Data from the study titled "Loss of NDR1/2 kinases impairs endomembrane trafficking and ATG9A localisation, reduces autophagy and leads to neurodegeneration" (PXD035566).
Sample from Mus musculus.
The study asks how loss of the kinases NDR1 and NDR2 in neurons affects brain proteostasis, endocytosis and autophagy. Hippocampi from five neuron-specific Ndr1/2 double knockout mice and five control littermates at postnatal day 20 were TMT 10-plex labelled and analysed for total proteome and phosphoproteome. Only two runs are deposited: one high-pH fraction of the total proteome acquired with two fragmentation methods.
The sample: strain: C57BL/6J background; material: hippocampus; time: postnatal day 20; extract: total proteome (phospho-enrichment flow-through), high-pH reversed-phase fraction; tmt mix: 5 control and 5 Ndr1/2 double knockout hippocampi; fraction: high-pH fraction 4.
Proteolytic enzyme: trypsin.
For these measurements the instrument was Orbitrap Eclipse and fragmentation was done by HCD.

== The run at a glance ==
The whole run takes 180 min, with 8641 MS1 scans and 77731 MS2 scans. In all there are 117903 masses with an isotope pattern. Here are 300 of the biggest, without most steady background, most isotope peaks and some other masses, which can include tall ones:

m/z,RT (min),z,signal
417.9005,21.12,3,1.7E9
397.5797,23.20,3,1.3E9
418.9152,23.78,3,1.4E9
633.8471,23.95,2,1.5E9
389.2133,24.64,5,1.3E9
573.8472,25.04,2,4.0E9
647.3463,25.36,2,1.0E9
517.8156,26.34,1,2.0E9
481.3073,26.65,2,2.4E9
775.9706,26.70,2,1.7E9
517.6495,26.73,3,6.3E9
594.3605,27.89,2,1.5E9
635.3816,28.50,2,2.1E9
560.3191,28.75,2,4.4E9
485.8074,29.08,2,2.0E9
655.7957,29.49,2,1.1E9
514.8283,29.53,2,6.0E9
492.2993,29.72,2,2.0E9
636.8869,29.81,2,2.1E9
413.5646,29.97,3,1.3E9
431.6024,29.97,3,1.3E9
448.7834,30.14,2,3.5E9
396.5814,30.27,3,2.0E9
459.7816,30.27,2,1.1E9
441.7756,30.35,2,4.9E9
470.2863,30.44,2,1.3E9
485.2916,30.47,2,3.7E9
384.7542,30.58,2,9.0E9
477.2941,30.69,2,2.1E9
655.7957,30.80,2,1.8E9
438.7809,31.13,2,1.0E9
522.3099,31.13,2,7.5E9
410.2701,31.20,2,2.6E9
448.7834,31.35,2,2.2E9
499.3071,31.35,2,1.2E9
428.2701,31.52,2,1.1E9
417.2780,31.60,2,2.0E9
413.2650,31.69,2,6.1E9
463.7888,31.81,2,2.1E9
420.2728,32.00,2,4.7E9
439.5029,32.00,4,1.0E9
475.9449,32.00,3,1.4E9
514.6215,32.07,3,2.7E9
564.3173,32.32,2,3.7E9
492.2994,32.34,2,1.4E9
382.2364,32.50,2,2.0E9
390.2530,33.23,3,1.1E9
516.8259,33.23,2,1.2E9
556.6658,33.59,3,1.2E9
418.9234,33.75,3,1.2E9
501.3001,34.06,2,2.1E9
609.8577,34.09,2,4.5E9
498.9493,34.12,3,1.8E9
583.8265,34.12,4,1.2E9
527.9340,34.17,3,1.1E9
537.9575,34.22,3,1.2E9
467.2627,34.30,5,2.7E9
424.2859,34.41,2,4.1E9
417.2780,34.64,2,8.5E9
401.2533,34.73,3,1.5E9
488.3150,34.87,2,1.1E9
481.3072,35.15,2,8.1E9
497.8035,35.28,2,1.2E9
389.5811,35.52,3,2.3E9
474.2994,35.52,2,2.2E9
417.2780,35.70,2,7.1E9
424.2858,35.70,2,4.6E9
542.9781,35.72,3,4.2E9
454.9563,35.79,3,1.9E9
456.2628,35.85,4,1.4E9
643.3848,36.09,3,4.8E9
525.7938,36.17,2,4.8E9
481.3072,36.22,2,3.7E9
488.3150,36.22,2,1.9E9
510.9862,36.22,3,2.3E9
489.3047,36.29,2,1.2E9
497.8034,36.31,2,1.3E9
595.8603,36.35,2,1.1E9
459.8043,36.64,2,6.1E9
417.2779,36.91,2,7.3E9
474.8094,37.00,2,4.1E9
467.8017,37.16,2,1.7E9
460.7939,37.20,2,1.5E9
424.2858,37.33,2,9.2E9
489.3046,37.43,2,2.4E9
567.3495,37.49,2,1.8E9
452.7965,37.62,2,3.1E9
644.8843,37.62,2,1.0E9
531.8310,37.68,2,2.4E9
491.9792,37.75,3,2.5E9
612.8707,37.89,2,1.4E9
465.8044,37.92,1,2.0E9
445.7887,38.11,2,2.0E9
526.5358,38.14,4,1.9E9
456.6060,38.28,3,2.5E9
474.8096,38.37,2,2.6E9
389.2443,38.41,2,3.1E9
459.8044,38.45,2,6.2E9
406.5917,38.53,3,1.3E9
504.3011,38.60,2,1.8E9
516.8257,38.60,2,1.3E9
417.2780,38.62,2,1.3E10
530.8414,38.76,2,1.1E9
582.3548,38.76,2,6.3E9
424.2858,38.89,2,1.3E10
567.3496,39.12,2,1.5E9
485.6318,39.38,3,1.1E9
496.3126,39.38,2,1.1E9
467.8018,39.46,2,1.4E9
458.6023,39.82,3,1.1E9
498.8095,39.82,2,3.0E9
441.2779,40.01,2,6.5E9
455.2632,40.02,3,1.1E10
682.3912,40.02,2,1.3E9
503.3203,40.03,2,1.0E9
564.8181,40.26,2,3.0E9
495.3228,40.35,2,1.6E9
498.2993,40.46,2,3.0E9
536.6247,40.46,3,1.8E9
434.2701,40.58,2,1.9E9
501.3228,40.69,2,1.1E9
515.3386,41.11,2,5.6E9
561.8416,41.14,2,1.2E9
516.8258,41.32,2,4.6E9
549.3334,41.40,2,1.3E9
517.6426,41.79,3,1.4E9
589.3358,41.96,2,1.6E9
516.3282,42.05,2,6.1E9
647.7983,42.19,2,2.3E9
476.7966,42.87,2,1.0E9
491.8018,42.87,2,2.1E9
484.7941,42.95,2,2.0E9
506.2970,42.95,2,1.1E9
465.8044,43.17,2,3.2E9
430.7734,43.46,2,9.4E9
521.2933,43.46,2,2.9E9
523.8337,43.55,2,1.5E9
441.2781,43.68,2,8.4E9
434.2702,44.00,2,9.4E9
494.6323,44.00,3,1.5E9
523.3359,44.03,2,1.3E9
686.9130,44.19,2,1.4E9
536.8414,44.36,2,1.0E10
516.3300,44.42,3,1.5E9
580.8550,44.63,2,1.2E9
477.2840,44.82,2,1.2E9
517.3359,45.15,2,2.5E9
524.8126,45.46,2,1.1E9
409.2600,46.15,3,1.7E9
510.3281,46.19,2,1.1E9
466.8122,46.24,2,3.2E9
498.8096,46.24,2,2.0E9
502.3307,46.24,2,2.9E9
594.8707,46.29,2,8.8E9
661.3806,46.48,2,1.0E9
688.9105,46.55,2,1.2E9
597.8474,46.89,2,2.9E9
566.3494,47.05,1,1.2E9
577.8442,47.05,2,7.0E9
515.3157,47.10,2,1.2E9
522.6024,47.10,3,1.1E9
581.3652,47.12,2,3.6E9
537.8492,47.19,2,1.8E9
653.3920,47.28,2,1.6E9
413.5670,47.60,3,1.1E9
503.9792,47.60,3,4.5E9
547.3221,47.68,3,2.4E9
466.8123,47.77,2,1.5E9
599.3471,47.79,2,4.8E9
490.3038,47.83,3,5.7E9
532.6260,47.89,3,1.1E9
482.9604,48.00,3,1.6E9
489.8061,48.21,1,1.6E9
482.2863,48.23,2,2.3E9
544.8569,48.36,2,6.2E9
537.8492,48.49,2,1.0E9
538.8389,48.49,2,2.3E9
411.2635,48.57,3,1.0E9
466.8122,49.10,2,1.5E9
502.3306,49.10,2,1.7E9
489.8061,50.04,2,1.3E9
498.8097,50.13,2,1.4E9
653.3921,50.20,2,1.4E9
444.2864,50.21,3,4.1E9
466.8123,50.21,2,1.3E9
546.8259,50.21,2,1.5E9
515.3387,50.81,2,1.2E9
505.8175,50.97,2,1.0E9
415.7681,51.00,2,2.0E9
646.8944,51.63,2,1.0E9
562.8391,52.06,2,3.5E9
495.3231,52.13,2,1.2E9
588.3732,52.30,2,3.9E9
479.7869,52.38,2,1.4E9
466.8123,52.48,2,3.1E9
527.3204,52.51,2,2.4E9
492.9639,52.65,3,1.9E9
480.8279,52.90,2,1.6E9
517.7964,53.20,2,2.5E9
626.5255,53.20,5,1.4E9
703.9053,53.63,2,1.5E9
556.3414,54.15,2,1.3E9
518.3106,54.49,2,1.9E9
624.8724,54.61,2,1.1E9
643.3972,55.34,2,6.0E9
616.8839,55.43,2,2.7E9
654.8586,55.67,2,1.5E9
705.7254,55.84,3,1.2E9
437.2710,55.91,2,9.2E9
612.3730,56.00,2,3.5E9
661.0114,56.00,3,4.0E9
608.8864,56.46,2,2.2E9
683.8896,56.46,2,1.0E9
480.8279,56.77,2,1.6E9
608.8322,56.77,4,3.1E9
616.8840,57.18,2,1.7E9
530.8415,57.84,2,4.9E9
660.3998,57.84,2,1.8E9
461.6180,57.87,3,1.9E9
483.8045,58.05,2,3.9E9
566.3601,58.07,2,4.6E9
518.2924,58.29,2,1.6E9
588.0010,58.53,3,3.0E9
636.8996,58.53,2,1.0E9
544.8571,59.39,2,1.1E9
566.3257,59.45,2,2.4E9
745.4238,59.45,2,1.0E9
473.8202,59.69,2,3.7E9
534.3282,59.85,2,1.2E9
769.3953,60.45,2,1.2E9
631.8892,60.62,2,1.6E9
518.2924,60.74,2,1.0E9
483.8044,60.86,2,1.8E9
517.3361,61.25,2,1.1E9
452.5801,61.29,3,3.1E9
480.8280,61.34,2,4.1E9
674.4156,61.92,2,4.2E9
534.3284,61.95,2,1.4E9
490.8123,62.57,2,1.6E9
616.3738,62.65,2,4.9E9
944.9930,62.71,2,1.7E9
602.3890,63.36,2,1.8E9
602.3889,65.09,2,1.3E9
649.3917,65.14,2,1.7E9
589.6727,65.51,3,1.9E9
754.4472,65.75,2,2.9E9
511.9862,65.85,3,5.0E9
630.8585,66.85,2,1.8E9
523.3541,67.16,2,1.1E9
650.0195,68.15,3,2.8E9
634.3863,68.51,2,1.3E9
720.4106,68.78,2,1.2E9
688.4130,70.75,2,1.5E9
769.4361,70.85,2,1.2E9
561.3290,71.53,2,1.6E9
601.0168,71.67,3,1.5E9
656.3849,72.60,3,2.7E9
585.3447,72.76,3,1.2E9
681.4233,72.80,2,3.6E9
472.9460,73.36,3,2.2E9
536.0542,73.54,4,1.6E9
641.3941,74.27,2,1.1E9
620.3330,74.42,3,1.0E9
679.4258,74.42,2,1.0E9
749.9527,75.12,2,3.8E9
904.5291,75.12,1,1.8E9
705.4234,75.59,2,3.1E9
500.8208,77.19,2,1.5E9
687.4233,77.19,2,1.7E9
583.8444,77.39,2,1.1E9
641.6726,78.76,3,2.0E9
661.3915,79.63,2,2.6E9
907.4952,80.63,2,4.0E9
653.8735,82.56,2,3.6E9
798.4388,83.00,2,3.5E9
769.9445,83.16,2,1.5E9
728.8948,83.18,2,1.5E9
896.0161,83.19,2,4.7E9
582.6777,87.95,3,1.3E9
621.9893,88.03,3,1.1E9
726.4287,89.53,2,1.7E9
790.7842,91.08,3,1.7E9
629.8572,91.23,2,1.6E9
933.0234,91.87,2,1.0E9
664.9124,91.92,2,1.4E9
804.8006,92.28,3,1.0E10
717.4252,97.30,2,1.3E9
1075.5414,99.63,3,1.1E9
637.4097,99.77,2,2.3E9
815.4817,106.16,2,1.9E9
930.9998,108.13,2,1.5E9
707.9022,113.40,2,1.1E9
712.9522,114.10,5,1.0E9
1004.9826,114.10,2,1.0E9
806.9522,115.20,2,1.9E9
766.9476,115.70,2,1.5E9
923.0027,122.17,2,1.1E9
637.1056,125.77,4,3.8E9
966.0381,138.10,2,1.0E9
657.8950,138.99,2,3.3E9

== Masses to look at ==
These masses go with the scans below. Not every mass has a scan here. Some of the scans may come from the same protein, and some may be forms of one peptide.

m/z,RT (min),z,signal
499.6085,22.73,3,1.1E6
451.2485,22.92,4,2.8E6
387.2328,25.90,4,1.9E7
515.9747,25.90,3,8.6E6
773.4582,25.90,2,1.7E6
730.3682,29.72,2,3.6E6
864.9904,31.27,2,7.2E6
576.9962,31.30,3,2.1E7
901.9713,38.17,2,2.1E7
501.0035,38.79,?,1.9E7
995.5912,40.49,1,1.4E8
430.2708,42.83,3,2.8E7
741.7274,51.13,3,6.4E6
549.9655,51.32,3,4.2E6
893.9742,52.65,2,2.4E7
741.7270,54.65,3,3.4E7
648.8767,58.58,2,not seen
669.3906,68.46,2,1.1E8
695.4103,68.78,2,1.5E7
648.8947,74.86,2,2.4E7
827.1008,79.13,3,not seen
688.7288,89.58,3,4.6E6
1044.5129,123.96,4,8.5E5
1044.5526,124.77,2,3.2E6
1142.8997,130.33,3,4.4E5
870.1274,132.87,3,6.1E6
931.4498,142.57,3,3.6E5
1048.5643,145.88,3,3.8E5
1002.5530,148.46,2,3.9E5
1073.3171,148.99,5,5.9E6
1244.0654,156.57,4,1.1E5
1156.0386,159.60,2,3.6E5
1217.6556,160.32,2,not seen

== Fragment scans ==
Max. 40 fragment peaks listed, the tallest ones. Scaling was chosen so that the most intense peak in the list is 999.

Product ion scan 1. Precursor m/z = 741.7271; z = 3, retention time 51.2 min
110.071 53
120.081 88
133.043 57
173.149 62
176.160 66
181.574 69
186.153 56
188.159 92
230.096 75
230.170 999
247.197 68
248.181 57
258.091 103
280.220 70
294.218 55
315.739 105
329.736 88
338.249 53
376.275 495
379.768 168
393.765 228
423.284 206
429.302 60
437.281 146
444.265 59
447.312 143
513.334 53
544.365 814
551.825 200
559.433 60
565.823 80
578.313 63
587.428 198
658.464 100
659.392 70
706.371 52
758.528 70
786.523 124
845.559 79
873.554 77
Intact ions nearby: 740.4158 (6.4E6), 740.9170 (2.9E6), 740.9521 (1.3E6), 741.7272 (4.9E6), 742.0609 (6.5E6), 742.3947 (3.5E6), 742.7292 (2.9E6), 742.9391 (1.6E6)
Likeliest peptide: (+229.16)-K(+229.16)AQSPC(+57.02)FGDDDPAK(+229.16)
Confidence: 0.99
Also possible: n/a
Source protein: Secernin-1 (Scrn1, Q9CZC8)
Labelled peaks: intact tag at 230.170 | y3 at 544.365 | y1 at 376.275 | b3 2+ at 393.765 | b1 at 587.428 | b4 2+ at 437.281 | y2 at 447.312 | b3 at 786.523 | internal PC(+57.02) at 258.091 | b2 at 658.464 | immonium F at 120.081 | b2 2+ at 329.736 | b6 2+ at 565.823 | a4 at 845.559 | b4 at 873.554 | internal PC(+57.02)-CO at 230.096 | y4 at 659.392 | a3 at 758.528 | y2-H2O at 429.302 | a1 at 559.433 | immonium C(cam) at 133.043 | b1 2+ at 294.218

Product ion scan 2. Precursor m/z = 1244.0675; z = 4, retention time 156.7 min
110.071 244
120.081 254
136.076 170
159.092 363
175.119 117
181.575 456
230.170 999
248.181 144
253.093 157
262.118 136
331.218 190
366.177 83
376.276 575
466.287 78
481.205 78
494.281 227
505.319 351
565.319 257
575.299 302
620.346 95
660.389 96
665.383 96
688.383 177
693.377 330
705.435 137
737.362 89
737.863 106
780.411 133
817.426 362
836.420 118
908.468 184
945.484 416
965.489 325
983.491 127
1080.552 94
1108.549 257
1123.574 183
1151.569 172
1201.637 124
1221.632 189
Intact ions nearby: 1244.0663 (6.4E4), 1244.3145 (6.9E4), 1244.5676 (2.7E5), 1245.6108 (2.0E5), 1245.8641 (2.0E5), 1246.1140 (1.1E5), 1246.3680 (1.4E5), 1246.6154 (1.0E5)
Likeliest peptide: (+229.16)-TYAQSQGWWTGDDEFNFAQVFSPADDRLDC(+57.02)C(+57.02)AGQDSLEK(+229.16)
Confidence: 0.90
Also possible: n/a
Source protein: Secernin-1 (Scrn1, Q9CZC8)
Labelled peaks: intact tag at 230.170 | y1 at 376.276 | immonium W at 159.092 | y2 at 505.319 | b4 at 693.377 | b7 at 965.489 | b3 at 565.319 | immonium F at 120.081 | b2 at 494.281 | b1 at 331.218 | b6 at 908.468 | a8 at 1123.574 | b8 at 1151.569 | immonium Y at 136.076 | y4 at 705.435 | internal FN at 262.118 | b5 at 780.411 | a4 at 665.383 | a2 at 466.287
Looks chimeric with: (+229.16)-SGSNIEQYIHDLDTNSFELDLQFSEDEK(+229.16) (3+), giving b4 at 575.299 | y3 at 620.346 | b5 at 688.383 | b6 at 817.426 | y5 at 836.420 | b7 at 945.484 | y6 at 983.491 | b8 at 1108.549 | b9 at 1221.632

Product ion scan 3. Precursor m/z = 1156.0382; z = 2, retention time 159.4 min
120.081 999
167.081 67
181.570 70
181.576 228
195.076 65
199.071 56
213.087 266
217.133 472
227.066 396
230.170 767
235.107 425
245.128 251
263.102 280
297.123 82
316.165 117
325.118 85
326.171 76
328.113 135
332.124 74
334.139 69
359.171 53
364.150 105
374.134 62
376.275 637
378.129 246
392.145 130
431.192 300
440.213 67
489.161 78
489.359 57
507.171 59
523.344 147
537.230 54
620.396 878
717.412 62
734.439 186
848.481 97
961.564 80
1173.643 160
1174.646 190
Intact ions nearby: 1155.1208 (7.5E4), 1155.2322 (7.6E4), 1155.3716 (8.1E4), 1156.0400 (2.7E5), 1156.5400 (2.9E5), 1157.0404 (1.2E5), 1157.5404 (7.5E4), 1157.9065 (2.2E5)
Likeliest peptide: (+42.01)-SDFDSNPFADPDLNNPFK(+229.16)
Confidence: 0.99
Also possible: n/a
Source protein: Secretory carrier-associated membrane protein 1 (Scamp1, Q8K021)
Labelled peaks: immonium F at 120.081 | y3 at 620.396 | intact tag at 230.170 | y1 at 376.275 | internal PF-CO at 217.133 | internal DF-CO at 235.107 | b2-H2O at 227.066 | internal PFAD at 431.192 | internal DF at 263.102 | internal DP at 213.087 | internal PF at 245.128 | internal DFD at 378.129 | y8 13C at 1174.646 | y4 at 734.439 | y8 at 1173.643 | y2 at 523.344 | internal DPD at 328.113 | b3 at 392.145 | internal PFA at 316.165 | a3 at 364.150 | y5 at 848.481 | y6 at 961.564 | b4-H2O at 489.161 | internal PDL at 326.171 | internal FAD at 334.139 | internal PDLN at 440.213 | y4-NH3 at 717.412 | b3-H2O at 374.134 | b4 at 507.171 | internal NPF at 359.171

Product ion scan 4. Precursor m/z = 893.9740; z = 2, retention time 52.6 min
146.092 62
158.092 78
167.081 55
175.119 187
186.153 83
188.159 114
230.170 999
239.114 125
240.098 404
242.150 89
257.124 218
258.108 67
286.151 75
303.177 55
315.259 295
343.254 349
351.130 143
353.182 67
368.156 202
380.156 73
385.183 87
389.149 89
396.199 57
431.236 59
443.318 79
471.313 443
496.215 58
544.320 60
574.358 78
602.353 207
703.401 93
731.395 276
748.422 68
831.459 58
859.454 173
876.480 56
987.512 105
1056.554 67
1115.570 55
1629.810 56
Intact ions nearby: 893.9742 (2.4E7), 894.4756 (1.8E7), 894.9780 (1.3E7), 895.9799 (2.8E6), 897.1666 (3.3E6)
Likeliest peptide: (+229.16)-LQMEQQQQLQQR
Confidence: 0.99
Also possible: n/a
Source protein: Mitochondrial import receptor subunit TOM22 homolog (Tomm22, Q9CPQ3)
Labelled peaks: intact tag at 230.170 | b2 at 471.313 | internal EQ-H2O at 240.098 | b1 at 343.254 | a1 at 315.259 | b4 at 731.395 | internal QQ at 257.124 | b3 at 602.353 | y1 at 175.119 | b5 at 859.454 | b6 at 987.512 | a4 at 703.401 | internal QL at 242.150 | internal QME at 389.149 | internal QQQ at 385.183 | a2 at 443.318 | y1-NH3 at 158.092 | a3 at 574.358 | y2-NH3 at 286.151 | internal EQ at 258.108 | y8 at 1056.554 | y4 at 544.320 | y3 at 431.236 | a5 at 831.459 | b7 at 1115.570 | y2 at 303.177

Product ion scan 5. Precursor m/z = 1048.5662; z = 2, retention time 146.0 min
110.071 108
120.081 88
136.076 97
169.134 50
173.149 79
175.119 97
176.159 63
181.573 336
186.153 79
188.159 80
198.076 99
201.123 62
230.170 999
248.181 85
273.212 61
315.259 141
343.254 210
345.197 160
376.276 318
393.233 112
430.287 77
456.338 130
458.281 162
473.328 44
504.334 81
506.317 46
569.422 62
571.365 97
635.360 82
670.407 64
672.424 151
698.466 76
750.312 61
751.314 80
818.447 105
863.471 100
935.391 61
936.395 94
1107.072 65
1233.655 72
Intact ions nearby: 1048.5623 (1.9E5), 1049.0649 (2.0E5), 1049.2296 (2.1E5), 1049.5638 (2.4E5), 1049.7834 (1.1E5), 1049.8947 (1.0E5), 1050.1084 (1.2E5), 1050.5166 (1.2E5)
Likeliest peptide: (+229.16)-YLELDLTNGALFVNER
Confidence: 0.90
Also possible: n/a
Source protein: Protocadherin alpha C2 (Pcdhac2, Q91Y09)
Labelled peaks: intact tag at 230.170 | b1 at 393.233 | b5 at 863.471 | immonium Y at 136.076 | y1 at 175.119 | immonium F at 120.081 | b3 at 635.360 | y11 at 1233.655 | b2 at 506.317

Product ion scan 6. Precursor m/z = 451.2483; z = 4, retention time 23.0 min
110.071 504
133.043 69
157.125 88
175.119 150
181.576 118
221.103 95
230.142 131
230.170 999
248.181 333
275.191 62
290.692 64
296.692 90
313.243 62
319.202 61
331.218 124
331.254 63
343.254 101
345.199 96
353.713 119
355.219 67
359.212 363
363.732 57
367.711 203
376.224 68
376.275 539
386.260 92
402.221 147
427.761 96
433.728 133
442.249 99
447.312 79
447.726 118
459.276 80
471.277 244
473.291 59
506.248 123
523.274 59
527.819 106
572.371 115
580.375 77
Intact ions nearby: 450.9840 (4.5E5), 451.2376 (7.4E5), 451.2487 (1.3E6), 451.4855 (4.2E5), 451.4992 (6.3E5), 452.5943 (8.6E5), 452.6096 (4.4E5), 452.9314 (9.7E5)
Likeliest peptide: (+229.16)-EM(+15.99)QNLSQHGRK(+229.16)
Confidence: 0.99
Also possible: n/a
Source protein: Secretory carrier-associated membrane protein 1 (Scamp1, Q8K021)
Labelled peaks: intact tag at 230.170 | y1 at 376.275 | immonium H at 110.071 | b1 at 359.212 | y6 2+ at 471.277 | a1 at 331.218 | b2 at 506.248 | y3-NH3 at 572.371 | y7 2+ at 527.819 | b2-CH4SO at 442.249 | y5 2+ at 427.761 | y4-NH3 2+ at 355.219 | y4 2+ at 363.732

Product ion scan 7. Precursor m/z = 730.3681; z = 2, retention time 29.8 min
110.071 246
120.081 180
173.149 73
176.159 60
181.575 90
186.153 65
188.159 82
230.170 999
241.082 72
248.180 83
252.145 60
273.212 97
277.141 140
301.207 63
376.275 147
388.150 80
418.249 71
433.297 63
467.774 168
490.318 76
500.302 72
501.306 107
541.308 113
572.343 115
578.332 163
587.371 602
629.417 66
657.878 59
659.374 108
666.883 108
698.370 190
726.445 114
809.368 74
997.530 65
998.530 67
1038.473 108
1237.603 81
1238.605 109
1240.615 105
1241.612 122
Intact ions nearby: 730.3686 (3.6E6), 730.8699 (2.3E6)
Likeliest peptide: (+42.01)-M(+15.99)DFQHRPGGK(+229.16)
Confidence: 0.99
Also possible: n/a
Source protein: Splicing factor 3A subunit 2 (Sf3a2, Q62203)
Labelled peaks: intact tag at 230.170 | y4 at 587.371 | immonium H at 110.071 | precursor-CH4SO 2+ at 698.370 | immonium F at 120.081 | y8 2+ at 578.332 | y1 at 376.275 | y5-NH3 at 726.445 | b3-CH4SO at 388.150 | y3 at 490.318 | b6-CH4SO at 809.368 | b2-CH4SO at 241.082 | y2 at 433.297

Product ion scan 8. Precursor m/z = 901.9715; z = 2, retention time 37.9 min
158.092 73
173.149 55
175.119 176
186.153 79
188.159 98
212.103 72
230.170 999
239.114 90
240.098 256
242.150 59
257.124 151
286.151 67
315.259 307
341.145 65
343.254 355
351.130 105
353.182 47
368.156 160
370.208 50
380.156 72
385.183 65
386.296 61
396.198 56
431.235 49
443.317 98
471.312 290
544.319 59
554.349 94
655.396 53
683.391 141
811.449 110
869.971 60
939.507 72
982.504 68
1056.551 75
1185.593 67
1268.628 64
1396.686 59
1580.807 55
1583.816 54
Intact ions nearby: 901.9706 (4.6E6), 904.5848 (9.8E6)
Against scan 4, this peptide measures about 15.99 Da heavier. Recurring here: that scan's b1, b2, y1, y3, y4 and y8.
Likeliest peptide: (+229.16)-LQM(+15.99)EQQQQLQQR
Confidence: 0.99
Also possible: n/a
Source protein: Mitochondrial import receptor subunit TOM22 homolog (Tomm22, Q9CPQ3)
Labelled peaks: intact tag at 230.170 | b1 at 343.254 | a1 at 315.259 | b2 at 471.312 | y1 at 175.119 | b4-CH4SO at 683.391 | b5-CH4SO at 811.449 | a2 at 443.317 | b3-CH4SO at 554.349 | y8 at 1056.551 | y1-NH3 at 158.092 | b6-CH4SO at 939.507 | y9 at 1185.593 | y2-NH3 at 286.151 | internal QQQ at 385.183 | y10-CH4SO at 1268.628 | precursor-CH4SO 2+ at 869.971 | y4 at 544.319 | y11-CH4SO at 1396.686 | internal QQL at 370.208 | y3 at 431.235

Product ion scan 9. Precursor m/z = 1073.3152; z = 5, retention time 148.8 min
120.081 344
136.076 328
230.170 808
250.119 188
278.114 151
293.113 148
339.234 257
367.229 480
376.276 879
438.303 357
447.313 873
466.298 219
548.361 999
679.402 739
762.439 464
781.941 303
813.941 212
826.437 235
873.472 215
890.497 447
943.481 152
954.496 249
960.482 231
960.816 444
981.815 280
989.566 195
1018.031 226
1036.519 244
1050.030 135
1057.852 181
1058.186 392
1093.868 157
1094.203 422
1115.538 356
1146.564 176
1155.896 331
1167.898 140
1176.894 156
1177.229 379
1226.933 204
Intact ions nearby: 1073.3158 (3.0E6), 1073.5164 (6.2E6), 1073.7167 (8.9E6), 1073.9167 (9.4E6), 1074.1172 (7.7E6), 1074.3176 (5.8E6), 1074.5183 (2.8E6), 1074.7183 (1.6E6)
Likeliest peptide: none found

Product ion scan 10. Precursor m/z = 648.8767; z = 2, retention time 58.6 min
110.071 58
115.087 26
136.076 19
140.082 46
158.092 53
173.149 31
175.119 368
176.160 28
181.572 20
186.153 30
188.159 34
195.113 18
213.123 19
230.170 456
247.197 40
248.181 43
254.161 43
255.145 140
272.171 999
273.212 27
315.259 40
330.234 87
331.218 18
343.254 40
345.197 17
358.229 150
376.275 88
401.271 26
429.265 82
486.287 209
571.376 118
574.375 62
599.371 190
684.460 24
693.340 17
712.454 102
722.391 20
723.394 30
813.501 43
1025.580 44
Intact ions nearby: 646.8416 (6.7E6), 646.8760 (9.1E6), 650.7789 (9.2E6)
Likeliest peptide: (+229.16)-QAGLLTPDPR
Confidence: 0.99
Also possible: n/a
Source protein: Small ribosomal subunit protein uS9m (Mrps9, Q9D7N3)
Labelled peaks: y2 at 272.171 | intact tag at 230.170 | y1 at 175.119 | b3 at 486.287 | b4 at 599.371 | b1 at 358.229 | y2-NH3 at 255.145 | a4 at 571.376 | b5 at 712.454 | a1 at 330.234 | b2 at 429.265 | y1-NH3 at 158.092 | b8 at 1025.580 | y2-H2O at 254.161 | b6 at 813.501 | a2 at 401.271 | a5 at 684.460

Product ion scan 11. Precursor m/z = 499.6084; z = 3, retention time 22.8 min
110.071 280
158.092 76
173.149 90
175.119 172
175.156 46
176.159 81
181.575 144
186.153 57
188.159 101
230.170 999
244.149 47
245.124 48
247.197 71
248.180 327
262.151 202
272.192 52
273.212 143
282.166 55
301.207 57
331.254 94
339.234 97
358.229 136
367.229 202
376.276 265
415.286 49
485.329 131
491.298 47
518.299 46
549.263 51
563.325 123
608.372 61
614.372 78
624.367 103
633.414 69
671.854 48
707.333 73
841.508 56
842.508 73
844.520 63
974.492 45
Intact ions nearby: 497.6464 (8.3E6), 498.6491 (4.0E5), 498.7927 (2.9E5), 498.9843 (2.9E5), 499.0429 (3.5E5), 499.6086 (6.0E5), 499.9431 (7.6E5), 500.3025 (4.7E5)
Likeliest peptide: (+229.16)-HRGPLSASAESR
Confidence: 0.99
Also possible: n/a
Source protein: Small ribosomal subunit protein uS9m (Mrps9, Q9D7N3)
Labelled peaks: intact tag at 230.170 | immonium H at 110.071 | b1 at 367.229 | y2 at 262.151 | y1 at 175.119 | b3-NH3 at 563.325 | a1 at 339.234 | y1-NH3 at 158.092 | y7 at 707.333 | b3-NH3 2+ at 282.166 | y5 at 549.263 | y2-NH3 at 245.124 | b8 2+ at 518.299 | y10 at 974.492

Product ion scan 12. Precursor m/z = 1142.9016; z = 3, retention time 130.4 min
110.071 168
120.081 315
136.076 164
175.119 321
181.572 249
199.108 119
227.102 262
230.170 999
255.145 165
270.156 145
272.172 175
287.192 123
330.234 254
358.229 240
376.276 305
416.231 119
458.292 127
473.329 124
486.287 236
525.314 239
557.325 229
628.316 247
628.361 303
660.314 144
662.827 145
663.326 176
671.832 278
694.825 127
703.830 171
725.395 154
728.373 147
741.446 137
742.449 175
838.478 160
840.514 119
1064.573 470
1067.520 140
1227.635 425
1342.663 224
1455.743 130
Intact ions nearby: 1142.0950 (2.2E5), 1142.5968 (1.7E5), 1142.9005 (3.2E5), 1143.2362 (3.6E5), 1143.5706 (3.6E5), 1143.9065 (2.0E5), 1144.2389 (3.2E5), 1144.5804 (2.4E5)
Likeliest peptide: (+229.16)-QRDTEM(+15.99)GQQSLLFQIDYPEIAEGIM(+15.99)PR
Confidence: 0.60
Also possible: n/a
Source protein: Splicing factor 3A subunit 2 (Sf3a2, Q62203), if the peptide is right
Labelled peaks: intact tag at 230.170 | y10-CH4SO at 1064.573 | y11-CH4SO at 1227.635 | y1 at 175.119 | immonium F at 120.081 | a1 at 330.234 | b1 at 358.229 | y5-CH4SO at 525.314 | y12-CH4SO at 1342.663 | y2 at 272.172 | b10 2+ at 703.830 | y2-NH3 at 255.145 | immonium Y at 136.076 | y8-CH4SO at 838.478 | y7-CH4SO at 725.395 | b9 2+ at 660.314 | y13-CH4SO at 1455.743 | b10-H2O 2+ at 694.825
Looks chimeric with: (+229.16)-GAQAAIVVYDITNEESFAR (2+), giving b3 at 486.287 | b4 at 557.325 | b5 at 628.361 | b6 at 741.446 | b7 at 840.514

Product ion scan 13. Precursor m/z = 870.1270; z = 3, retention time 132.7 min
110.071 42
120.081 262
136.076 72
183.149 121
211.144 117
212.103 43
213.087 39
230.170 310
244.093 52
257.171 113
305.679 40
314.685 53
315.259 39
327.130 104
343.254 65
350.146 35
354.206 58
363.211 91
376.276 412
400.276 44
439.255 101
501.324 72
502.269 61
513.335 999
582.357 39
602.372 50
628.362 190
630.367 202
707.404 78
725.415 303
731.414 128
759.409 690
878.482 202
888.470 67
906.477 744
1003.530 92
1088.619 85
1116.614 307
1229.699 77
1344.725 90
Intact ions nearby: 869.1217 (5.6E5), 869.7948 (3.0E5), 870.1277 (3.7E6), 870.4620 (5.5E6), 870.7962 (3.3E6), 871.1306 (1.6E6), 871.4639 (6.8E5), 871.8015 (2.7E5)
Likeliest peptide: no confident match

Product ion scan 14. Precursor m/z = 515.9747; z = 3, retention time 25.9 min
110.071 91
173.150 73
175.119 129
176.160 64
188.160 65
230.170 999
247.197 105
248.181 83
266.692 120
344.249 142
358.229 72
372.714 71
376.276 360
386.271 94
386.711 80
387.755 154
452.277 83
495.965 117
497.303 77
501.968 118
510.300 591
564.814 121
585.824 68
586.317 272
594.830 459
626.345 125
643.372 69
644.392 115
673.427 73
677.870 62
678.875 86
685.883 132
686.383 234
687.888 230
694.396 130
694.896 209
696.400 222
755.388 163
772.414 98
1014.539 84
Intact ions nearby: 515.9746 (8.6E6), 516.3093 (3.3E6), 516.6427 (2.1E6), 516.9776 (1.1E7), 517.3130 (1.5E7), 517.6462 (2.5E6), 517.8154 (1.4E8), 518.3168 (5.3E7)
Likeliest peptide: (+229.16)-RQEELERK(+229.16)
Confidence: 0.99
Also possible: n/a
Source protein: Secretory carrier-associated membrane protein 1 (Scamp1, Q8K021)
Labelled peaks: intact tag at 230.170 | precursor-NH3 3+ at 510.300 | y1 at 376.276 | b4-NH3 at 755.388 | y4 2+ at 387.755 | b3-NH3 at 626.345 | y2 2+ at 266.692 | y3-NH3 at 644.392 | b4 at 772.414 | b1 at 386.271 | b6 at 1014.539 | y5 2+ at 452.277 | b4 2+ at 386.711 | b2-NH3 at 497.303 | b3 at 643.372 | b7 2+ at 585.824

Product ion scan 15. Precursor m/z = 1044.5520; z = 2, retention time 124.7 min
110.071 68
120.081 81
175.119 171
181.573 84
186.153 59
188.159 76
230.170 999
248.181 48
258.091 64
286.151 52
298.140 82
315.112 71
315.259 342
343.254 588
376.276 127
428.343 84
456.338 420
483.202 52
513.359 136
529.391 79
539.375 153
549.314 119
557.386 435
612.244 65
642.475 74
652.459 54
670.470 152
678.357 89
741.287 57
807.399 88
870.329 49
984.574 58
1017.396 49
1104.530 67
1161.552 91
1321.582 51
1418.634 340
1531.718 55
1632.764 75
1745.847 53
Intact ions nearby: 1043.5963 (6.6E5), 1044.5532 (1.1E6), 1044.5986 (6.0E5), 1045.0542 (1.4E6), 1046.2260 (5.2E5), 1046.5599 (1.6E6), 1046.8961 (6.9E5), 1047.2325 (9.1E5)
Likeliest peptide: (+229.16)-LLTLPC(+57.02)GPAEEEFVQR
Confidence: 0.99
Also possible: n/a
Source protein: Small ribosomal subunit protein uS9m (Mrps9, Q9D7N3)
Labelled peaks: intact tag at 230.170 | b1 at 343.254 | b3 at 557.386 | b2 at 456.338 | a1 at 315.259 | y12 at 1418.634 | y1 at 175.119 | b3-H2O at 539.375 | b4 at 670.470 | y4 at 549.314 | y10 at 1161.552 | y5 at 678.357 | y6 at 807.399 | a2 at 428.343 | internal PAE at 298.140 | immonium F at 120.081 | a3 at 529.391 | y14 at 1632.764 | a4 at 642.475 | internal PC(+57.02)G at 315.112 | y9 at 1104.530 | internal PC(+57.02)GPAE at 612.244 | internal PC(+57.02) at 258.091 | b7 at 984.574 | y13 at 1531.718 | b4-H2O at 652.459 | y15 at 1745.847 | internal PC(+57.02)GPA at 483.202 | y2-NH3 at 286.151 | y11 at 1321.582

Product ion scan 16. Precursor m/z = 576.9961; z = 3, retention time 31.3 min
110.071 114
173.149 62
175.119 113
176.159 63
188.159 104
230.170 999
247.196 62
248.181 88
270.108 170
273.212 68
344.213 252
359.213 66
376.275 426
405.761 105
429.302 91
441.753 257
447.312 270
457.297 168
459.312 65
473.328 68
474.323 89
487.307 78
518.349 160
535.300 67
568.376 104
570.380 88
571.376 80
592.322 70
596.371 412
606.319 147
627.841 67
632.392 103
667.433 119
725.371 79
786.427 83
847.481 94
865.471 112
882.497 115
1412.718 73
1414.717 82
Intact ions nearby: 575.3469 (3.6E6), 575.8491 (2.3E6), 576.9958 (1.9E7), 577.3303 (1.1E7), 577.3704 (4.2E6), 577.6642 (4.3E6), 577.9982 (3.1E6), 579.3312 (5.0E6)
Likeliest peptide: (+229.16)-NLRPGDSQNAAK(+229.16)
Confidence: 0.99
Also possible: n/a
Source protein: Immunity-related GTPase family Q protein (Irgq, Q8VIM9)
Labelled peaks: intact tag at 230.170 | y1 at 376.275 | b3-NH3 at 596.371 | y2 at 447.312 | b6 2+ at 441.753 | b1 at 344.213 | internal PGD at 270.108 | b2 at 457.297 | y3 at 518.349 | b9 2+ at 606.319 | b6 at 882.497 | b6-NH3 at 865.471 | y4 at 632.392 | y6 at 847.481 | a2 at 429.302 | y10-H2O 2+ at 627.841

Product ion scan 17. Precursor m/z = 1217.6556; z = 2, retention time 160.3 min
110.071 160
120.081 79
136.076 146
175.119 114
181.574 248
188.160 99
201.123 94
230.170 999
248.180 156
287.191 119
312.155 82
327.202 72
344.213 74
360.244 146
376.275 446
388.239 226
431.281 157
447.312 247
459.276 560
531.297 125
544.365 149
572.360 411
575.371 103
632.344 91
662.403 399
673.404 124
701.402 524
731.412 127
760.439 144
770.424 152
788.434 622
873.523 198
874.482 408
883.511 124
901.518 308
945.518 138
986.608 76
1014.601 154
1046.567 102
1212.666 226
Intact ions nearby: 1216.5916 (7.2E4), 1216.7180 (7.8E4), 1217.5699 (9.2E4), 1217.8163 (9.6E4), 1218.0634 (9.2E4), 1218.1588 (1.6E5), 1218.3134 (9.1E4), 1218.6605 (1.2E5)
Likeliest peptide: none found
A peptide near this m/z would explain some peaks: (+229.16)-GTALESLIM(+15.99)DITAPDSQAK(+229.16) (2+), giving y1 at 376.275 | b2 at 388.239 | y2 at 447.312 | b3 at 459.276 | b4 at 572.360 | y3 at 575.371 | y4 at 662.403 | b5 at 701.402 | b6 at 788.434 | y6 at 874.482 | b7 at 901.518 | y7 at 945.518 | b8 at 1014.601 | y8 at 1046.567

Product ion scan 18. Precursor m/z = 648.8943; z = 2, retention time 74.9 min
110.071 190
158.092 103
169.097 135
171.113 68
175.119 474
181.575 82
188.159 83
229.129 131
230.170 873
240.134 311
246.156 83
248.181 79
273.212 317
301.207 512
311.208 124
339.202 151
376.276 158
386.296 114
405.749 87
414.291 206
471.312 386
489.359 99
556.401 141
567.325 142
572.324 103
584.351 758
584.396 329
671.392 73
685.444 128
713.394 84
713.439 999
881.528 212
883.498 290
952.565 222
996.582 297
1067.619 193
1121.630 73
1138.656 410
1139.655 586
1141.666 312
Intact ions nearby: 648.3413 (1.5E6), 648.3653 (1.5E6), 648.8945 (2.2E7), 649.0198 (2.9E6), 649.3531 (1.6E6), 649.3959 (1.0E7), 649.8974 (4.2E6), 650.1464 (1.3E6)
Likeliest peptide: (+229.16)-ALGLEPAAVAR
Confidence: 0.99
Also possible: n/a
Source protein: Immunity-related GTPase family Q protein (Irgq, Q8VIM9)
Labelled peaks: b5 at 713.439 | intact tag at 230.170 | y6 at 584.351 | b1 at 301.207 | y1 at 175.119 | b3 at 471.312 | b4 at 584.396 | a1 at 273.212 | internal PAA at 240.134 | y10 at 996.582 | y9 at 883.498 | b8 at 952.565 | b7 at 881.528 | b2 at 414.291 | internal PAAV at 339.202 | y6-NH3 at 567.325 | a4 at 556.401 | internal PA at 169.097 | y2-NH3 at 229.129 | a5 at 685.444 | a2 at 386.296 | y1-NH3 at 158.092 | y7 at 713.394 | y2 at 246.156 | internal LG at 171.113

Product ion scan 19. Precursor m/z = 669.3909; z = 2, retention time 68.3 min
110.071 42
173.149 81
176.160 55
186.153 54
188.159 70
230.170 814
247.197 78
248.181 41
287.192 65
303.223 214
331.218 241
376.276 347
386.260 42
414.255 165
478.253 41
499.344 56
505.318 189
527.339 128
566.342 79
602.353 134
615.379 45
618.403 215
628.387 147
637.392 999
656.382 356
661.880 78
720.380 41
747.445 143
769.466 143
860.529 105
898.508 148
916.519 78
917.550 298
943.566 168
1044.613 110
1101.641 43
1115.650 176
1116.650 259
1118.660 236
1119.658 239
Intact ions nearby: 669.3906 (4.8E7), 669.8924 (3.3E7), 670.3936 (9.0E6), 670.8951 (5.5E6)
Likeliest peptide: (+229.16)-TM(+15.99)LELEK(+229.16)
Confidence: 0.99
Also possible: n/a
Source protein: Secernin-1 (Scrn1, Q9CZC8)
Labelled peaks: precursor-CH4SO 2+ at 637.392 | intact tag at 230.170 | b4-CH4SO at 656.382 | y1 at 376.276 | b1 at 331.218 | y3 at 618.403 | a1 at 303.223 | y2 at 505.318 | y6-CH4SO at 943.566 | b2-CH4SO at 414.255 | b6-CH4SO at 898.508 | y4 at 747.445 | b5-CH4SO at 769.466 | b3-CH4SO at 527.339 | y5 at 860.529 | b4 at 720.380 | b2 at 478.253

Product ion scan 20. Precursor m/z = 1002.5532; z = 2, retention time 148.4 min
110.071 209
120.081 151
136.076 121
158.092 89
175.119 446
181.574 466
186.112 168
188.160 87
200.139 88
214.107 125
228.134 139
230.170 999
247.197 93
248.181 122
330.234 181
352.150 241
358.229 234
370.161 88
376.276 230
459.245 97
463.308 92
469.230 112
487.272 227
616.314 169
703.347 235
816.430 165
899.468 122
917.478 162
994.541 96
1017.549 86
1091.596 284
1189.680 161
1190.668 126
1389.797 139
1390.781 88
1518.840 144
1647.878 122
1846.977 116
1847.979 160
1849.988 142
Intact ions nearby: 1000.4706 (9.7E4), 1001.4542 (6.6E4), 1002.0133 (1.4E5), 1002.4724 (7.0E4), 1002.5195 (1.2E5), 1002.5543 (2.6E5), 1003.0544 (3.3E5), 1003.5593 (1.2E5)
Likeliest peptide: (+229.16)-QEESITVQTMINILR
Confidence: 0.99
Also possible: n/a
Source protein: Secernin-1 (Scrn1, Q9CZC8)
Labelled peaks: intact tag at 230.170 | y1 at 175.119 | b4 at 703.347 | b1 at 358.229 | b2 at 487.272 | a1 at 330.234 | b3 at 616.314 | b5 at 816.430 | b6 at 917.478 | b6-H2O at 899.468 | y1-NH3 at 158.092

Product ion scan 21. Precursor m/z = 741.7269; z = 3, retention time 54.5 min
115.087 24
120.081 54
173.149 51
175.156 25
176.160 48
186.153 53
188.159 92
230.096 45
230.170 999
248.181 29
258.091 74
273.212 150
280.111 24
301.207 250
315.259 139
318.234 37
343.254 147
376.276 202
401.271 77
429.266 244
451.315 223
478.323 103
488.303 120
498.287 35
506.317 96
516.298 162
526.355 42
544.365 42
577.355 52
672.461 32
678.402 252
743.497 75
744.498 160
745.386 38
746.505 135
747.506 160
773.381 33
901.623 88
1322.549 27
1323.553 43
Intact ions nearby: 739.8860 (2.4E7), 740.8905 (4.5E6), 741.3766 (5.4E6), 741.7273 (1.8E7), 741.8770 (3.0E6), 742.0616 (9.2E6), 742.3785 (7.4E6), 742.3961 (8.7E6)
Likeliest peptide: (+229.16)-AQSPC(+57.02)FGDDDPAK(+229.16)K(+229.16)
Confidence: 0.90
Also possible: n/a
Source protein: Secernin-1 (Scrn1, Q9CZC8)
Labelled peaks: intact tag at 230.170 | b1 at 301.207 | b2 at 429.266 | y4 2+ at 451.315 | y1 at 376.276 | b3 at 516.298 | a1 at 273.212 | a3 at 488.303 | y4 at 901.623 | a2 at 401.271 | immonium F at 120.081 | b10 13C at 1323.553 | internal PAK(+229.16) at 526.355 | a5 at 745.386 | b3-H2O at 498.287 | b5 at 773.381 | b10 at 1322.549

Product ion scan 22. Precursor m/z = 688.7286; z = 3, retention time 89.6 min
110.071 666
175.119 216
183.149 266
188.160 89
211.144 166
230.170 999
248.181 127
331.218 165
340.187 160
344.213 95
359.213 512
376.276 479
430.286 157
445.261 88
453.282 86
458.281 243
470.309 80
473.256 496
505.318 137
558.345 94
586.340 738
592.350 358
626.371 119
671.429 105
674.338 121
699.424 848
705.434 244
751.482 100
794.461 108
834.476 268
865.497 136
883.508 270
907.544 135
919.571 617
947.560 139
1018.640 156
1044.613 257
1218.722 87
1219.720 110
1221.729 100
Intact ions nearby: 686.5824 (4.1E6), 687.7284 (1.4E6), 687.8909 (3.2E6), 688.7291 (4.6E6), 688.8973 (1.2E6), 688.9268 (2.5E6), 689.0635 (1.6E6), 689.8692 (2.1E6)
Likeliest peptide: (+229.16)-NELLPSHPLELSEK(+229.16)
Confidence: 0.99
Also possible: n/a
Source protein: Proteasome maturation protein (Pomp, Q9CQT5)
Labelled peaks: intact tag at 230.170 | b4 at 699.424 | b3 at 586.340 | immonium H at 110.071 | b2 at 473.256 | y1 at 376.276 | y3 at 592.350 | b6 at 883.508 | y5 at 834.476 | internal LP-CO at 183.149 | y7 at 1044.613 | y4 at 705.434 | internal LP at 211.144 | internal PLE at 340.187 | y6 at 947.560 | y2 at 505.318 | b6-H2O at 865.497 | a4 at 671.429 | b1 at 344.213 | a3 at 558.345 | a2 at 445.261

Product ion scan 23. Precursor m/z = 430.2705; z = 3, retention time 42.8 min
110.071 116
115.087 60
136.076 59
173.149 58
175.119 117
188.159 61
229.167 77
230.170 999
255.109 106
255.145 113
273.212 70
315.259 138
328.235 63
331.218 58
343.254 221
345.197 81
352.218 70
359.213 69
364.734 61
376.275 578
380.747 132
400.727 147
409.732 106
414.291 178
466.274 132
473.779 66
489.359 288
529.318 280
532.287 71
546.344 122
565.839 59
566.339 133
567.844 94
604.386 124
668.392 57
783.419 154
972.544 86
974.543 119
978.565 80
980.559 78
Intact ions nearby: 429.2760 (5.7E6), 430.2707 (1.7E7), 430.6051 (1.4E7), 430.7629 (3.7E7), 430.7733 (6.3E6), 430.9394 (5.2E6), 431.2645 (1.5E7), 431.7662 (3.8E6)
Likeliest peptide: (+229.16)-LADRDLK(+229.16)
Confidence: 0.99
Also possible: n/a
Source protein: Reticulon-4 receptor (Rtn4r, Q99PI8)
Labelled peaks: intact tag at 230.170 | y1 at 376.275 | y2 at 489.359 | b3 at 529.318 | b1 at 343.254 | b2 at 414.291 | b5-NH3 at 783.419 | b5 2+ at 400.727 | a1 at 315.259 | y4 2+ at 380.747 | y3 at 604.386 | y6 2+ at 473.779 | b4-NH3 at 668.392

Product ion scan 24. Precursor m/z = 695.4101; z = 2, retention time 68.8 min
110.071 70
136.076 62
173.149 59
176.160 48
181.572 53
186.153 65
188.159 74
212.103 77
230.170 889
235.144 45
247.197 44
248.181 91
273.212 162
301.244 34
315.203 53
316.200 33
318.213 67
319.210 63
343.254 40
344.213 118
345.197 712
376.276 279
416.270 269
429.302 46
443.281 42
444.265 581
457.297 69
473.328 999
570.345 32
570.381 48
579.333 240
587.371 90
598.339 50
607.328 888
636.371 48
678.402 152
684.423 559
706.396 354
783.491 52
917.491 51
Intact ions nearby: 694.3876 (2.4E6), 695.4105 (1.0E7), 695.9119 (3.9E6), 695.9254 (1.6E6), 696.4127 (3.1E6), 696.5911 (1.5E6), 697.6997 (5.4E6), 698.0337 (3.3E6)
Likeliest peptide: (+229.16)-DVYVPNPK(+229.16)
Confidence: 0.99
Also possible: n/a
Source protein: Large ribosomal subunit protein bL27m (Mrpl27, Q99N92)
Labelled peaks: y2 at 473.328 | intact tag at 230.170 | b3 at 607.328 | b1 at 345.197 | b2 at 444.265 | y4 at 684.423 | b4 at 706.396 | y1 at 376.276 | a2 at 416.270 | a3 at 579.333 | a4 at 678.402 | y3 at 587.371 | internal PN at 212.103 | immonium Y at 136.076 | y5 at 783.491 | b6 at 917.491 | y3-NH3 at 570.345

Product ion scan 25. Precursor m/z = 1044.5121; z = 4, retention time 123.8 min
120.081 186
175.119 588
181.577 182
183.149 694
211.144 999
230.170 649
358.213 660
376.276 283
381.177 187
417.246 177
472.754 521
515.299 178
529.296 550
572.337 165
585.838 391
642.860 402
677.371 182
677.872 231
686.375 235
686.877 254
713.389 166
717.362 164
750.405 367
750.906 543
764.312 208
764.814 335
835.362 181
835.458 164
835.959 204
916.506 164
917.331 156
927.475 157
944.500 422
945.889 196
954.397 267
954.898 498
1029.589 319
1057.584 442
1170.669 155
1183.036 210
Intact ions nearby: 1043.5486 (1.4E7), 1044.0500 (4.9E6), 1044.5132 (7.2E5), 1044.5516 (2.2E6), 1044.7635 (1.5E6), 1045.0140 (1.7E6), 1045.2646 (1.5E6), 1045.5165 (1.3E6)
Likeliest peptide: (+229.16)-ARDETAALLNSAGLGAAPLFVPPADC(+57.02)SSSDRC(+57.02)EELER
Confidence: 0.90
Also possible: n/a
Source protein: Immunity-related GTPase family Q protein (Irgq, Q8VIM9)
Labelled peaks: internal PL at 211.144 | internal PL-CO at 183.149 | internal PLF at 358.213 | intact tag at 230.170 | y1 at 175.119 | b8 2+ at 529.296 | b13 2+ 13C at 750.906 | b7 2+ at 472.754 | y16 2+ 13C at 954.898 | b8 at 1057.584 | b7 at 944.500 | b10 2+ at 642.860 | b9 2+ at 585.838 | b13 2+ at 750.405 | y12 2+ 13C at 764.814 | a8 at 1029.589 | y16 2+ at 954.397 | b11 2+ 13C at 686.877 | b11 2+ at 686.375 | b11-H2O 2+ 13C at 677.872 | y12 2+ at 764.312 | b15 2+ 13C at 835.959 | y16-NH3 2+ at 945.889 | internal PPAD at 381.177 | immonium F at 120.081 | b11-H2O 2+ at 677.371 | y6 at 835.362 | y3 at 417.246 | b3 at 572.337 | a7 at 916.506 | b15 2+ at 835.458 | b7-NH3 at 927.475 | b9 at 1170.669

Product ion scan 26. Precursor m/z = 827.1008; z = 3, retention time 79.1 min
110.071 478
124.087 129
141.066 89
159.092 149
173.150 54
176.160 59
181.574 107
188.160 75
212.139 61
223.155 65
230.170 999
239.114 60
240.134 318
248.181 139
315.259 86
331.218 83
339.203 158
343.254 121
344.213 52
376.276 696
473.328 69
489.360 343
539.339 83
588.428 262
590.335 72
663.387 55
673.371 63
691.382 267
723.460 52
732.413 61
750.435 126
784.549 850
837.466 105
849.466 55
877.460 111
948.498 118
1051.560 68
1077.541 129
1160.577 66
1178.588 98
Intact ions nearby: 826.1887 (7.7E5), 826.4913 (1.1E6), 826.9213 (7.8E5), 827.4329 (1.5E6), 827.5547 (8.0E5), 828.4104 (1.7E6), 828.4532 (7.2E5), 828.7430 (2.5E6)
Likeliest peptide: (+229.16)-TTTGTWAETHIVDSPNYK(+229.16)
Confidence: 0.99
Also possible: n/a
Source protein: Receptor-type tyrosine-protein phosphatase T (Ptprt, Q99M80)
Labelled peaks: intact tag at 230.170 | y1 at 376.276 | immonium H at 110.071 | b5 at 691.382 | immonium W at 159.092 | b8 at 1077.541 | y4 at 750.435 | b7 at 948.498 | b6 at 877.460 | y5 at 837.466 | b9 at 1178.588 | y2 at 539.339 | b1 at 331.218 | b4 at 590.335 | y7 at 1051.560 | b9-H2O at 1160.577 | b5-H2O at 673.371 | a5 at 663.387 | a6 at 849.466

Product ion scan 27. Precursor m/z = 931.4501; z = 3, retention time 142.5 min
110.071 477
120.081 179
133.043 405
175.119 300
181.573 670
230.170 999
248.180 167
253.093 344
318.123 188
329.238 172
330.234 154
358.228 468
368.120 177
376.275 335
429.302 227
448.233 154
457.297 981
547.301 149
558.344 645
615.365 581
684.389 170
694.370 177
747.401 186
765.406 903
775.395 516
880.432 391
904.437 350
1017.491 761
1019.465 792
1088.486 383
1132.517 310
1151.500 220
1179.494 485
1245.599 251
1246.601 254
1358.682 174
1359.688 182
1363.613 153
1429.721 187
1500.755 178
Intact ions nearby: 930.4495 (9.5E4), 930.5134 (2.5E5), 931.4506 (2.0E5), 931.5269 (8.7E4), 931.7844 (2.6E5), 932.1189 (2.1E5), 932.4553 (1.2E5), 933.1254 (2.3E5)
Likeliest peptide: (+229.16)-GAVTGC(+57.02)EDC(+57.02)LAALLDHDAFVLC(+57.02)R
Confidence: 0.99
Also possible: n/a
Source protein: Serine/threonine-protein phosphatase 6 regulatory ankyrin repeat subunit C (Ankrd52, Q8BTI7)
Labelled peaks: intact tag at 230.170 | b3 at 457.297 | y6 at 765.406 | b8 at 1019.465 | y8 at 1017.491 | b4 at 558.344 | b5 at 615.365 | b6 at 775.395 | b9 at 1179.494 | immonium H at 110.071 | b2 at 358.228 | immonium C(cam) at 133.043 | y7 at 880.432 | b7 at 904.437 | internal DH at 253.093 | y9 at 1132.517 | y1 at 175.119 | y10 13C at 1246.601 | y10 at 1245.599 | a3 at 429.302 | a9 at 1151.500 | y2-NH3 at 318.123 | y12 at 1429.721 | a6 at 747.401 | y11 13C at 1359.688 | immonium F at 120.081 | y13 at 1500.755 | internal DHD at 368.120 | y5 at 694.370 | y11 at 1358.682 | y3 at 448.233 | a2 at 330.234 | b11 at 1363.613 | y4 at 547.301

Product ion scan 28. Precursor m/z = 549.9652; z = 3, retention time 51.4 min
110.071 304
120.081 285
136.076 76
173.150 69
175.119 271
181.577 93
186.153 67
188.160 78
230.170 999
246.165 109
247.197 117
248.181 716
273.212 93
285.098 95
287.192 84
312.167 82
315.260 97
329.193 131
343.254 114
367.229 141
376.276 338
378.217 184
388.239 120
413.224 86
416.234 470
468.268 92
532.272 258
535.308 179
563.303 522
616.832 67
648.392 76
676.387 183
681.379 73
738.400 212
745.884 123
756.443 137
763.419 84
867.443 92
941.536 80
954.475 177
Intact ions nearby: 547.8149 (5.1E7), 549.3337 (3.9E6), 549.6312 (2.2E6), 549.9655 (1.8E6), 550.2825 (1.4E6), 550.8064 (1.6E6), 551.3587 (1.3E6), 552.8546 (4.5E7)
Likeliest peptide: (+229.16)-GEFLSEGGGVRGPR with an M+1 precursor
Confidence: 0.99
Also possible: n/a
Source protein: Fibrinogen alpha chain (Fga, E9PV24)
Labelled peaks: intact tag at 230.170 | b3 at 563.303 | b2 at 416.234 | immonium F at 120.081 | y1 at 175.119 | y8-NH3 at 738.400 | y8 2+ at 378.217 | b4 at 676.387 | a3 at 535.308 | y10-NH3 at 954.475 | y3 at 329.193 | a2 at 388.239 | y9-NH3 at 867.443 | y4-NH3 at 468.268 | b1 at 287.192 | b5 at 763.419 | y3-NH3 at 312.167 | a4 at 648.392 | y7-NH3 at 681.379

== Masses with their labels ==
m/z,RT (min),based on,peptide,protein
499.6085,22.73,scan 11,(+229.16)-HRGPLSASAESR,Mrps9
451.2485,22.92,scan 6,(+229.16)-EM(+15.99)QNLSQHGRK(+229.16),Scamp1
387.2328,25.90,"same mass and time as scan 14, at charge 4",(+229.16)-RQEELERK(+229.16),Scamp1
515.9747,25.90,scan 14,(+229.16)-RQEELERK(+229.16),Scamp1
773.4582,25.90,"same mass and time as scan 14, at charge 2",(+229.16)-RQEELERK(+229.16),Scamp1
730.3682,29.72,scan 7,(+42.01)-M(+15.99)DFQHRPGGK(+229.16),Sf3a2
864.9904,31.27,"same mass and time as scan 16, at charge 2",(+229.16)-NLRPGDSQNAAK(+229.16),Irgq
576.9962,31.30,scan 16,(+229.16)-NLRPGDSQNAAK(+229.16),Irgq
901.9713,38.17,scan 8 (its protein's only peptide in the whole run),(+229.16)-LQM(+15.99)EQQQQLQQR,Tomm22 (rests on one peptide)
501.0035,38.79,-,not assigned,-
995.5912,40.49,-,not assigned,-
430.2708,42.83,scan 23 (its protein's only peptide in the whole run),(+229.16)-LADRDLK(+229.16),Rtn4r (rests on one peptide)
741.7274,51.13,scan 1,(+229.16)-K(+229.16)AQSPC(+57.02)FGDDDPAK(+229.16),Scrn1
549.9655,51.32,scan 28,(+229.16)-GEFLSEGGGVRGPR with an M+1 precursor,Fga
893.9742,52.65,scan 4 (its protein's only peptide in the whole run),(+229.16)-LQMEQQQQLQQR,Tomm22 (rests on one peptide)
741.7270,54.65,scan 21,(+229.16)-AQSPC(+57.02)FGDDDPAK(+229.16)K(+229.16),Scrn1
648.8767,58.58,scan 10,(+229.16)-QAGLLTPDPR,Mrps9
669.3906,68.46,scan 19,(+229.16)-TM(+15.99)LELEK(+229.16),Scrn1
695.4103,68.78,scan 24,(+229.16)-DVYVPNPK(+229.16),Mrpl27
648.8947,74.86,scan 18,(+229.16)-ALGLEPAAVAR,Irgq
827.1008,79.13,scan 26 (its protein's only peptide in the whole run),(+229.16)-TTTGTWAETHIVDSPNYK(+229.16),Ptprt (rests on one peptide)
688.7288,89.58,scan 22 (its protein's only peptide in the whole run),(+229.16)-NELLPSHPLELSEK(+229.16),Pomp (rests on one peptide)
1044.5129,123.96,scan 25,(+229.16)-ARDETAALLNSAGLGAAPLFVPPADC(+57.02)SSSDRC(+57.02)EELER,Irgq
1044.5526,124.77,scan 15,(+229.16)-LLTLPC(+57.02)GPAEEEFVQR,Mrps9
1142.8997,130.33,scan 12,(+229.16)-QRDTEM(+15.99)GQQSLLFQIDYPEIAEGIM(+15.99)PR (uncertain),"Sf3a2, if the peptide is right"
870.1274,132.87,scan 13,not assigned,-
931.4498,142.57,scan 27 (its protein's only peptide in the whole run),(+229.16)-GAVTGC(+57.02)EDC(+57.02)LAALLDHDAFVLC(+57.02)R,Ankrd52 (rests on one peptide)
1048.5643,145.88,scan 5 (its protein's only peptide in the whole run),(+229.16)-YLELDLTNGALFVNER,Pcdhac2 (rests on one peptide)
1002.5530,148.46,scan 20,(+229.16)-QEESITVQTMINILR,Scrn1
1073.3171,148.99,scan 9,not assigned,-
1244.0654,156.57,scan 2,(+229.16)-TYAQSQGWWTGDDEFNFAQVFSPADDRLDC(+57.02)C(+57.02)AGQDSLEK(+229.16),Scrn1
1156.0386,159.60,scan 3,(+42.01)-SDFDSNPFADPDLNNPFK(+229.16),Scamp1
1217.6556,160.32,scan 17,not assigned,-

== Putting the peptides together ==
- Scans 1, 2, 19, 20 and 21: 5 peptides of Secernin-1 (Scrn1, Q9CZC8). These scans cover residues 206-259, 319-333 and 371-377 of its 414 residues.
- Scans 3, 6 and 14: 3 peptides of Secretory carrier-associated membrane protein 1 (Scamp1, Q8K021). These scans cover residues 2-19, 90-97 and 107-117 of its 338 residues.
- Scans 10, 11 and 15: 3 peptides of Small ribosomal subunit protein uS9m (Mrps9, Q9D7N3). These scans cover residues 175-186, 222-237 and 360-369 of its 390 residues.
- Scans 16, 18 and 25: 3 peptides of Immunity-related GTPase family Q protein (Irgq, Q8VIM9). These scans cover residues 115-163 and 479-489 of its 583 residues.